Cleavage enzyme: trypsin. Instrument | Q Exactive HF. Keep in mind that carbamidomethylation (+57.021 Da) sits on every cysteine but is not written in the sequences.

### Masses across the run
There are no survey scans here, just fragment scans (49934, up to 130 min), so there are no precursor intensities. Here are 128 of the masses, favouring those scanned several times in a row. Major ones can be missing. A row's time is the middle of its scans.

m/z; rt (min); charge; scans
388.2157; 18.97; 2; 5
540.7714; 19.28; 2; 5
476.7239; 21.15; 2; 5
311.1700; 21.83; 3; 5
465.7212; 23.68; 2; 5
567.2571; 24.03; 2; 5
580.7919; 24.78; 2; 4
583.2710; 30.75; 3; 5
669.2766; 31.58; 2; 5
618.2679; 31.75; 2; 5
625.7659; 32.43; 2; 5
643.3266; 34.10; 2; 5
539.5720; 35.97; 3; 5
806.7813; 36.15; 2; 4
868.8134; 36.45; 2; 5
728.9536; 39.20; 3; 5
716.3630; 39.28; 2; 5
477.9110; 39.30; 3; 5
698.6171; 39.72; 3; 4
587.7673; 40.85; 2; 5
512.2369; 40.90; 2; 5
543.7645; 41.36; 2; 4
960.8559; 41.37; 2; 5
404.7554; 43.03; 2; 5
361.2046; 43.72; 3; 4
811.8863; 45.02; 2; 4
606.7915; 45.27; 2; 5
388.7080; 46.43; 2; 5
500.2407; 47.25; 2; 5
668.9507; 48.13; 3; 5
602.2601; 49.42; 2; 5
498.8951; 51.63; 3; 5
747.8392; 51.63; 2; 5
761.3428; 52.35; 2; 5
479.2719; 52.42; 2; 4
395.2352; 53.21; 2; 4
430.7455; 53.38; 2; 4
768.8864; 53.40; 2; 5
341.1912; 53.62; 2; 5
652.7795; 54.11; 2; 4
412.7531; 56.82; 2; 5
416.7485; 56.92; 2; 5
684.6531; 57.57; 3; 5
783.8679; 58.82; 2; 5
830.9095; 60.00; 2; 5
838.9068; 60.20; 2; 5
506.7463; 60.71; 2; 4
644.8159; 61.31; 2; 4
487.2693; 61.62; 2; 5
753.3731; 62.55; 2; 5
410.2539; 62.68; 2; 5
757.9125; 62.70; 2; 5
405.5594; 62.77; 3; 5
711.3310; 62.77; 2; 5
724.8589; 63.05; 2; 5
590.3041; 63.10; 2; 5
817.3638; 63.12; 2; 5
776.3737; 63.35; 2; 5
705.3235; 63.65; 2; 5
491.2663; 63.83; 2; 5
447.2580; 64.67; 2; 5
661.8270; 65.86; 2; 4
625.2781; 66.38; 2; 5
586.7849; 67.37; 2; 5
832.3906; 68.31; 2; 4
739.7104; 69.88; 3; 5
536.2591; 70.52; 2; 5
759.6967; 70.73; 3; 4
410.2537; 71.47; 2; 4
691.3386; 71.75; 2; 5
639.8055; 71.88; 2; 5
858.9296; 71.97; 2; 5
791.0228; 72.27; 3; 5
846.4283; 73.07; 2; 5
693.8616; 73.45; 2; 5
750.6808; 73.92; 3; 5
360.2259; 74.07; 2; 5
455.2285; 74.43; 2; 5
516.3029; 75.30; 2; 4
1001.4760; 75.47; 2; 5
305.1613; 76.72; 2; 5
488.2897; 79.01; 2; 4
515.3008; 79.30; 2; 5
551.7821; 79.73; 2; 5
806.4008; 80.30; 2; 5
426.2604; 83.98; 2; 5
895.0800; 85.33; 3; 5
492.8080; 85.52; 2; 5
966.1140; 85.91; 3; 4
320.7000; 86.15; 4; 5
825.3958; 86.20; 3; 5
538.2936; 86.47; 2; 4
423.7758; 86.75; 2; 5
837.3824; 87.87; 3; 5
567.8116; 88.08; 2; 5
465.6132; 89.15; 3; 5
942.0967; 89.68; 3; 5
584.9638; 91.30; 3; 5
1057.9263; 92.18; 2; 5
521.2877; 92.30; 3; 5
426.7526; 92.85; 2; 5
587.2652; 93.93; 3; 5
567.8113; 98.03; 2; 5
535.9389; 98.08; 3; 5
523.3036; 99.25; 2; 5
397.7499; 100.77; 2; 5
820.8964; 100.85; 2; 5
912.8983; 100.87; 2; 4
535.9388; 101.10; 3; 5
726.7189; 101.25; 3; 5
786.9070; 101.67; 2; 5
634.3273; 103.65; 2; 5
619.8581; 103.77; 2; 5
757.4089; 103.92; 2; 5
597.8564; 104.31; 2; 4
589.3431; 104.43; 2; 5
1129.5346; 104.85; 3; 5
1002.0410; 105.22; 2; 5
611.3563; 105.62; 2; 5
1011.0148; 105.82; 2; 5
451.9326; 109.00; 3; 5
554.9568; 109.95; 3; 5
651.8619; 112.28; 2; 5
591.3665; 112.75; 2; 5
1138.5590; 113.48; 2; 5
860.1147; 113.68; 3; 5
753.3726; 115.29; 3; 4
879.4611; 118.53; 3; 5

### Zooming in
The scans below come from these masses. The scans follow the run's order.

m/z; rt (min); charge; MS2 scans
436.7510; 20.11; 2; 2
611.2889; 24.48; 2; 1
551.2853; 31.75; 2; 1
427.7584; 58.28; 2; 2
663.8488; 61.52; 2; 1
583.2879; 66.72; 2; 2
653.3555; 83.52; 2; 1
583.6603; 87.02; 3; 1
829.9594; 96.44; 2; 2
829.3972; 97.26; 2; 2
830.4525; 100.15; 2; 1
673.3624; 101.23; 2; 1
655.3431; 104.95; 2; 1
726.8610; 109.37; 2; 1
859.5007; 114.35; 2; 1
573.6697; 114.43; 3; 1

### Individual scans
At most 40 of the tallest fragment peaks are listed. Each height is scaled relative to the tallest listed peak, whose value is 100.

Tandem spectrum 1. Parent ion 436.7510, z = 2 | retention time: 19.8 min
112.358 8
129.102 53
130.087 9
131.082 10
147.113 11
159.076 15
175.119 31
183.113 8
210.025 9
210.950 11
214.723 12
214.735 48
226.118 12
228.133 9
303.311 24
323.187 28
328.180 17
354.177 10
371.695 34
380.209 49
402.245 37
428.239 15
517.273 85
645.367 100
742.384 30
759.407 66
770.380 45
Annotation:
y1 +R: 175.119
y3 +QV: 402.245
y4 +D: 517.273
y5 +K: 645.367
y5++: 323.187
y6 +N: 759.407
y6++: 380.209
b2 +IN: 228.133
y6-NH3: 742.384
y6-NH3++: 371.695
precursor-NH3++: 428.239
Proposed peptide: INKDQVR 0.98

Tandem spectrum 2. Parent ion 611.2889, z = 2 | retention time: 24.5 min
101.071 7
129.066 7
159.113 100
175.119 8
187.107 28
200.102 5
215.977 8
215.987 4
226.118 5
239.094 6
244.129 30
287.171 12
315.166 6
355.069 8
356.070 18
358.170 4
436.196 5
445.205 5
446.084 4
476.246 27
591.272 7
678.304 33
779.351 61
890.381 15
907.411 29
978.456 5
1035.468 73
Annotation:
y1 +R: 175.119
y4 +TAE: 476.246
y5 +D: 591.272
y6 +S: 678.304
y7 +T: 779.351
y8 +Q: 907.411
y9 +A: 978.456
y10 +G: 1035.468
b2 +SV: 187.107
b3 +G: 244.129
b4 +A: 315.166
y3-NH3: 358.170
y8-NH3: 890.381
y8-H2O++: 445.205
b3-H2O: 226.118
a2: 159.113
a4: 287.171
internal GA: 129.066
internal AQ: 200.102
imm Q: 101.071
Proposed peptide: SVGAQTSDTAER 0.99

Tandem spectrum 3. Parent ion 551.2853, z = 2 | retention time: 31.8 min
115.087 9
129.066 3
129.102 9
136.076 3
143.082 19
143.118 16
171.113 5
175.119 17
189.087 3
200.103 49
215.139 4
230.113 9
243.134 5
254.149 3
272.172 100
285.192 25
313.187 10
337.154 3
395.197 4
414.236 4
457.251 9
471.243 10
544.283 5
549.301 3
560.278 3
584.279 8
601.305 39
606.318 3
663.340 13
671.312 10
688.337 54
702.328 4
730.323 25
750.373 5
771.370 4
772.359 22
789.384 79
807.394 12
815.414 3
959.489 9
Annotation:
y2 +PN: 230.113
y4 +AR: 457.251
y5 +S: 544.283
y6 +G: 601.305
y7 +S: 688.337
y8 +T: 789.384
y8++: 395.197
y10 +GL: 959.489
b2 +AA: 143.082
b3 +G: 200.103
b4 +L: 313.187
b5 +T: 414.236
y6-NH3: 584.279
y7-NH3: 671.312
y8-H2O: 771.370
y8-NH3: 772.359
y10-H2O++: 471.243
a2: 115.087
a4: 285.192
internal AG: 129.066
internal GL-CO: 143.118
internal GL: 171.113
internal TS: 189.087
internal LT: 215.139
Proposed peptide: AAGLTSGSARPN 0.99

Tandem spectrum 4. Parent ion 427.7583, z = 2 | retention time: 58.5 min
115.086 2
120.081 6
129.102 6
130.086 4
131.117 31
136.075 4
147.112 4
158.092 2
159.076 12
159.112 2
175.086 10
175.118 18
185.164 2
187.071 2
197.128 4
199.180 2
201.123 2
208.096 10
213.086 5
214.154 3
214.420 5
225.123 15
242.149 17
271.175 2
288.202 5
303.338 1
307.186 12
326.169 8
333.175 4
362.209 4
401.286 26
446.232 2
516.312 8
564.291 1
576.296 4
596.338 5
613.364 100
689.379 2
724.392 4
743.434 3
Annotation:
y1 +R: 175.118
y2 +I: 288.202
y3 +I: 401.286
y4 +D: 516.312
y5 +P: 613.364
y5++: 307.186
b2 +LQ: 242.149
y1-NH3: 158.092
y2-NH3: 271.175
y5-NH3: 596.338
y6-NH3: 724.392
y6-H2O++: 362.209
b2-NH3: 225.123
a2: 214.154
internal PD: 213.086
internal PDI: 326.169
Proposed peptide: LQPDIIR 0.90

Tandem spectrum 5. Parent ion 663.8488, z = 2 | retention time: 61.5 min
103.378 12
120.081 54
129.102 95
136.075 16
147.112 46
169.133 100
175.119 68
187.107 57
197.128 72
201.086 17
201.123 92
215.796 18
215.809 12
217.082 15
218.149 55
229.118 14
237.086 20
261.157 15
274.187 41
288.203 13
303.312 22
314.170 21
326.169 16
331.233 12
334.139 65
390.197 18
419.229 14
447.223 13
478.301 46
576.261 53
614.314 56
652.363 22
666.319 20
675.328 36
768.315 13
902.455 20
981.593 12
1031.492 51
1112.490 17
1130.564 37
Annotation:
y1 +K: 147.112
y2 +N: 261.157
y3 +E: 390.197
y5 +GE: 576.261
y6 +V: 675.328
y9 +DQI: 1031.492
y10 +V: 1130.564
y11++ +P: 614.314
b2 +VP: 197.128
b6: 652.363
y1-H2O: 129.102
a2: 169.133
Proposed peptide: VPVDQIVGEENK 0.99

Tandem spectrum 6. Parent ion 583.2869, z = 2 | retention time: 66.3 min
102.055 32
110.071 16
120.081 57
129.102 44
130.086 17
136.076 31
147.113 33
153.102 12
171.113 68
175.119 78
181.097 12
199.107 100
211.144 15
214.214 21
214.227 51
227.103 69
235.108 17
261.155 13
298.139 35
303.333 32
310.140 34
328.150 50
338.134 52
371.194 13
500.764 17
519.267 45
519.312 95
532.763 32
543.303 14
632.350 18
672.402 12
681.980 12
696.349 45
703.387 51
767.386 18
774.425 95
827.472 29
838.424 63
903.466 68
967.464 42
Annotation:
y1 +R: 175.119
y5: 696.349
y6 +A: 767.386
y7 +A: 838.424
y8 +E: 967.464
y9++ +P: 532.763
b2 +TP: 199.107
b3 +E: 328.150
y4-CH4SO: 519.267
y5-CH4SO: 632.350
y6-CH4SO: 703.387
y7-CH4SO: 774.425
y8-CH4SO: 903.466
y9-CH4SO++: 500.764
b2-H2O: 181.097
b3-H2O: 310.140
a2: 171.113
internal PEA: 298.139
imm E: 102.055
imm F: 120.081
Proposed peptide: TPEAALNFM[Oxidation]R 0.99

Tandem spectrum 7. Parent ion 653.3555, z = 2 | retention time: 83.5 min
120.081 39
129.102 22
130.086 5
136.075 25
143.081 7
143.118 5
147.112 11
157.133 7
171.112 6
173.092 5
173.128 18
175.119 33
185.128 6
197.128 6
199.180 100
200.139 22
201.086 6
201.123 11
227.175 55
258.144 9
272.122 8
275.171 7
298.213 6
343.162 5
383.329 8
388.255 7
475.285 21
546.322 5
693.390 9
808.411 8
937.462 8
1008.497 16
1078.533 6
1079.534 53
Annotation:
y1 +K: 147.112
y2 +Q: 275.171
y3 +I: 388.255
y4 +S: 475.285
y5 +A: 546.322
y6 +F: 693.390
y7 +D: 808.411
y8 +E: 937.462
y9 +A: 1008.497
y10 +A: 1079.534
b2 +II: 227.175
b3 +A: 298.213
y1-H2O: 129.102
y1-NH3: 130.086
y2-NH3: 258.144
a2: 199.180
internal AA: 143.081
internal IA-CO: 157.133
internal AE-CO: 173.092
internal SI-CO: 173.128
internal IA: 185.128
internal AE: 201.086
internal SI: 201.123
internal AAE: 272.122
imm F: 120.081
Proposed peptide: IIAAEDFASIQK 0.99

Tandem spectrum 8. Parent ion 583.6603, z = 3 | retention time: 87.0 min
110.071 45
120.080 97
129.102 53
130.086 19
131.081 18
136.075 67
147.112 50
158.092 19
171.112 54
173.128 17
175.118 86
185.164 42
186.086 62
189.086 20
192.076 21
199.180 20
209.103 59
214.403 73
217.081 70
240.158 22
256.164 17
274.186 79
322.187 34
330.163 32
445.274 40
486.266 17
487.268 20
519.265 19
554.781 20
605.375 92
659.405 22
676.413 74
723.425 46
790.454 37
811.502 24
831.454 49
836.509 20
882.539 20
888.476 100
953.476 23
Annotation:
y1 +K: 147.112
y4 +NAI: 445.274
y6 +TI: 659.405
y8 +GD: 831.454
y9 +G: 888.476
b2 +AH: 209.103
b3 +I: 322.187
b6 +LGL: 605.375
b7 +A: 676.413
b8 +N: 790.454
y1-H2O: 129.102
y1-NH3: 130.086
internal AGG: 186.086
internal DTI: 330.163
imm H: 110.071
Proposed peptide: AHILGLANAGGDTINAIK 0.99

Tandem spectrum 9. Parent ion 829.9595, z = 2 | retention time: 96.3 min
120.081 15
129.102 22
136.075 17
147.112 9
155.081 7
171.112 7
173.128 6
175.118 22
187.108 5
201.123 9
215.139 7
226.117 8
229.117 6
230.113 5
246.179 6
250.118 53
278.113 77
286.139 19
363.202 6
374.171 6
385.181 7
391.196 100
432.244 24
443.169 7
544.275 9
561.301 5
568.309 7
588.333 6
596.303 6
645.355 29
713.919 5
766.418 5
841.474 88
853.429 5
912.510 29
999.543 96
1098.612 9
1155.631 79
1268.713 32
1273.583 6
Annotation:
y1 +K: 147.112
y2 +V: 246.179
y4 +GE: 432.244
y6 +GV: 588.333
y7 +G: 645.355
y9 +PV: 841.474
y10 +A: 912.510
y11 +S: 999.543
y12 +V: 1098.612
y13 +G: 1155.631
y14 +L: 1268.713
b2 +NY: 278.113
b3 +L: 391.196
b5 +LG: 561.301
y1-H2O: 129.102
b3-NH3: 374.171
b5-NH3: 544.275
a2: 250.118
a3: 363.202
internal LG: 171.112
internal VS: 187.108
internal EV-CO: 201.123
internal EV: 229.117
internal VGE: 286.139
imm Y: 136.075
Proposed peptide: NYLLGVSAPVGGVGEVK 0.99

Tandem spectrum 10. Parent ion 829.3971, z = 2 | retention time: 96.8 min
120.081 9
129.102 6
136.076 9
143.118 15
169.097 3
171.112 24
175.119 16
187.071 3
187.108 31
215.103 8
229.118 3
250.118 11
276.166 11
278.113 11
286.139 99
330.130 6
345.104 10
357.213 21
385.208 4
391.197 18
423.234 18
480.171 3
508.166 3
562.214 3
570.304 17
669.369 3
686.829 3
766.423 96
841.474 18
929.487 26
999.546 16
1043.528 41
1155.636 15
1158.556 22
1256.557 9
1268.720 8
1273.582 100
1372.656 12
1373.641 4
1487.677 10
Annotation:
y1 +R: 175.119
y2 +T: 276.166
y3 +F: 423.234
y4 +F: 570.304
y5 +V: 669.369
y6 +P: 766.423
y7 +Y: 929.487
y8 +N: 1043.528
y9 +D: 1158.556
y10 +N[Deamidated]: 1273.582
y11 +V: 1372.656
y11++: 686.829
y12 +D: 1487.677
b2 +VA: 171.112
b3 +D: 286.139
b4 +V: 385.208
y10-NH3: 1256.557
a2: 143.118
a4: 357.213
internal AD: 187.071
internal DV-CO: 187.108
internal DV: 215.103
internal NY-CO: 250.118
internal NY: 278.113
internal DVN[Deamidated]: 330.130
internal N[Deamidated]DN: 345.104
internal N[Deamidated]DNY: 508.166
imm F: 120.081
imm Y: 136.076
Proposed peptide: VADVN[Deamidated]DNYPVFFTR 0.99

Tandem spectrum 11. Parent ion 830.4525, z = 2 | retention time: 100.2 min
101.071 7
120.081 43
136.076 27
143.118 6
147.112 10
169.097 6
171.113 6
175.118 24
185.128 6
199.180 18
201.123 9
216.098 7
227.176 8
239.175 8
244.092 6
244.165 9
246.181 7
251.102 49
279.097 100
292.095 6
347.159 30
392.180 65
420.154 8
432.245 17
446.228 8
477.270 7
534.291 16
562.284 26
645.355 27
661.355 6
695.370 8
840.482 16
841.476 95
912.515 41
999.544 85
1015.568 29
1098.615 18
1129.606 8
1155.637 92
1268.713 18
Relative to scan 9, the neutral mass is about 0.99 Da heavier. Shared peaks include scan 9's y4, y7, y9, y10, y11, y12, y13 and y14. Moved by the same mass: scan 9's b2 to 279.097, b3 to 392.180, b5 to 562.284.
Annotation:
y1 +K: 147.112
y2 +V: 246.181
y4 +GE: 432.245
y7 +GGV: 645.355
y9 +PV: 841.476
y10 +A: 912.515
y11 +S: 999.544
y12 +V: 1098.615
y13 +G: 1155.637
y14 +L: 1268.713
b2 +N[Deamidated]Y: 279.097
b3 +L: 392.180
b5 +LG: 562.284
b6 +V: 661.355
a2: 251.102
a5: 534.291
internal LG-CO: 143.118
internal AP: 169.097
internal LG: 171.113
internal LL-CO: 199.180
internal LL: 227.176
imm Y: 136.076
Proposed peptide: N[Deamidated]YLLGVSAPVGGVGEVK 0.95

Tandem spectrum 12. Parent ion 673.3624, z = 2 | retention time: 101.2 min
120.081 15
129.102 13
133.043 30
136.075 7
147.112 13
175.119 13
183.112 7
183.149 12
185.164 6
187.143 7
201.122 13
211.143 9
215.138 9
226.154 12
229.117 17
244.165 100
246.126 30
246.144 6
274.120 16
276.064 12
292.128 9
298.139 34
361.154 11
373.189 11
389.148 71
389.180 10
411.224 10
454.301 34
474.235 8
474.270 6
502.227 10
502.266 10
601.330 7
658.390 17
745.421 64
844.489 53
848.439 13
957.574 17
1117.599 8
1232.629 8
Annotation:
y1 +K: 147.112
y2 +P: 244.165
y4 +PI: 454.301
y6 +GF: 658.390
y7 +S: 745.421
y8 +V: 844.489
y9 +L: 957.574
y10 +C: 1117.599
y11 +D: 1232.629
b2 +LD: 229.117
b3 +C: 389.148
b4 +L: 502.227
y1-H2O: 129.102
y2-H2O: 226.154
a2: 201.122
a3: 361.154
a4: 474.235
internal PI-CO: 183.149
internal PI: 211.143
internal CL-CO: 246.126
internal CL: 274.120
internal DC: 276.064
internal SGF: 292.128
internal CLV: 373.189
internal SGFP: 389.180
imm F: 120.081
imm C(cam): 133.043
Proposed peptide: LDCLVSGFPIPK 0.99

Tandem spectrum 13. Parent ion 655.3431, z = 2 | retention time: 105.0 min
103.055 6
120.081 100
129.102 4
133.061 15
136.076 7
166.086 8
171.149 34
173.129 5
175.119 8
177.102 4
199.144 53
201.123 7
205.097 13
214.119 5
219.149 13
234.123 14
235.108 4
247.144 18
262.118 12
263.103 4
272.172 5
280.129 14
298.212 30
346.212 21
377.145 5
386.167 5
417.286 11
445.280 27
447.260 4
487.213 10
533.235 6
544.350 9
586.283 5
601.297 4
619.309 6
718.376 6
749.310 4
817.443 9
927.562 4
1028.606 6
Annotation:
y2 +GG: 133.061
y3 +F: 280.129
b2 +VV: 199.144
b3 +V: 298.212
b4 +F: 445.280
b5 +V: 544.350
b8 +TDG: 817.443
y3-H2O: 262.118
y4-NH3: 377.145
y6-NH3: 533.235
y8-NH3: 749.310
a2: 171.149
a4: 417.286
internal VT-CO: 173.129
internal FG-CO: 177.102
internal VT: 201.123
internal FG: 205.097
internal VN: 214.119
internal VF-CO: 219.149
internal VF: 247.144
internal VVF: 346.212
internal DGVN: 386.167
internal VFVT: 447.260
imm F: 120.081
Proposed peptide: VVVFVTDGVNFGG 0.99

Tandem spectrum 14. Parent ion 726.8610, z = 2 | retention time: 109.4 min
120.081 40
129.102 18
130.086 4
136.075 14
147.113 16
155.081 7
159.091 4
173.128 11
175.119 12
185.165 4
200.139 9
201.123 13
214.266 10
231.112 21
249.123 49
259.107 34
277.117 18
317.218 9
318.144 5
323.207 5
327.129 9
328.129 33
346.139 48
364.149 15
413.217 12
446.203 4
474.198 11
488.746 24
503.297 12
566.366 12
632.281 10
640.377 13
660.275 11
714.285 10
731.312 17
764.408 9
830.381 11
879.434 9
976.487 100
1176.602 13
Annotation:
y1 +K: 147.113
y3 +AV: 317.218
y4 +W: 503.297
y6 +NF: 764.408
y7 +D: 879.434
y8 +P: 976.487
y8++: 488.746
y10 +SL: 1176.602
b2 +EF: 277.117
b3 +S: 364.149
y1-H2O: 129.102
y1-NH3: 130.086
b2-H2O: 259.107
b3-H2O: 346.139
a2: 249.123
internal SL-CO: 173.128
internal SL: 201.123
internal PDN: 327.129
internal PDNF: 474.198
internal PDNFW: 660.275
internal PDNFWA: 731.312
imm F: 120.081
imm W: 159.091
Proposed peptide: EFSLPDNFWAVK 0.99

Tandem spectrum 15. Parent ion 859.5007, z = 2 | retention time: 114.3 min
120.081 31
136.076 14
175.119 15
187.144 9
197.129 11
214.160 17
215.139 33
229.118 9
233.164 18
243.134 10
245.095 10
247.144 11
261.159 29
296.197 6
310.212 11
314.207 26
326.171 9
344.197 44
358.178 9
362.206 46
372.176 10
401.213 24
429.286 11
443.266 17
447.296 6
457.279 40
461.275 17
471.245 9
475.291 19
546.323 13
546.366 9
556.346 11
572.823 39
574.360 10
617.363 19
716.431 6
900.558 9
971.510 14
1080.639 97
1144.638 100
Annotation:
y6: 546.323
y7 +A: 617.363
y8 +V: 716.431
y10 +LA: 900.558
y12 +PM[Oxidation]: 1144.638
y12++: 572.823
b2 +FL: 261.159
b3 +T: 362.206
b4 +L: 475.291
b5 +V: 574.360
y12-CH4SO: 1080.639
b3-H2O: 344.197
b4-H2O: 457.279
b5-H2O: 556.346
a2: 233.164
a4: 447.296
a5: 546.366
internal LT-CO: 187.144
internal VP: 197.129
internal LT: 215.139
internal PM[Oxidation]: 245.095
internal TLV-H2O: 296.197
internal LVP: 310.212
internal TLV: 314.207
internal PM[Oxidation]L: 358.178
imm F: 120.081
Proposed peptide: FLTLVPM[Oxidation]LAVAGSLAAK 0.99

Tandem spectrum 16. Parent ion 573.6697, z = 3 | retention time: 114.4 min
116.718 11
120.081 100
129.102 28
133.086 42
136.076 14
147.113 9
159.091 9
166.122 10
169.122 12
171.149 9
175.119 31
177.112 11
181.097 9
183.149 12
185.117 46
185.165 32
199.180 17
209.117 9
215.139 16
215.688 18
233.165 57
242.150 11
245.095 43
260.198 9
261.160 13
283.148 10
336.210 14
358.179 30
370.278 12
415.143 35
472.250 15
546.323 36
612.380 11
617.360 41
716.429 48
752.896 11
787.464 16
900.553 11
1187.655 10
Annotation:
y1 +K: 147.113
y6: 546.323
y7 +A: 617.360
y8 +V: 716.429
y9 +A: 787.464
y10 +L: 900.553
b2 +FL: 261.160
y1-H2O: 129.102
a2: 233.165
internal AVA: 242.150
internal PM[Oxidation]L: 358.179
imm F: 120.081
Proposed peptide: FLTLVPM[Oxidation]LAVAGSLAAK at M+1 0.85

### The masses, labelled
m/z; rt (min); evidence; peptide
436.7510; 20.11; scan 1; INKDQVR
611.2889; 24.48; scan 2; SVGAQTSDTAER
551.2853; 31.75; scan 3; AAGLTSGSARPN
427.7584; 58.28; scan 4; LQPDIIR
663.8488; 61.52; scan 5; VPVDQIVGEENK
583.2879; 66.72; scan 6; TPEAALNFM[Oxidation]R
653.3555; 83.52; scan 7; IIAAEDFASIQK
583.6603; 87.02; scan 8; AHILGLANAGGDTINAIK
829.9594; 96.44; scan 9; NYLLGVSAPVGGVGEVK
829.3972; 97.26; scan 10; VADVN[Deamidated]DNYPVFFTR
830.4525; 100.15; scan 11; N[Deamidated]YLLGVSAPVGGVGEVK
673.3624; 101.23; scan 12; LDCLVSGFPIPK
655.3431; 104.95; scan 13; VVVFVTDGVNFGG
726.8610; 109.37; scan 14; EFSLPDNFWAVK
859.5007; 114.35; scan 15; FLTLVPM[Oxidation]LAVAGSLAAK
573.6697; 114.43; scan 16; FLTLVPM[Oxidation]LAVAGSLAAK at M+1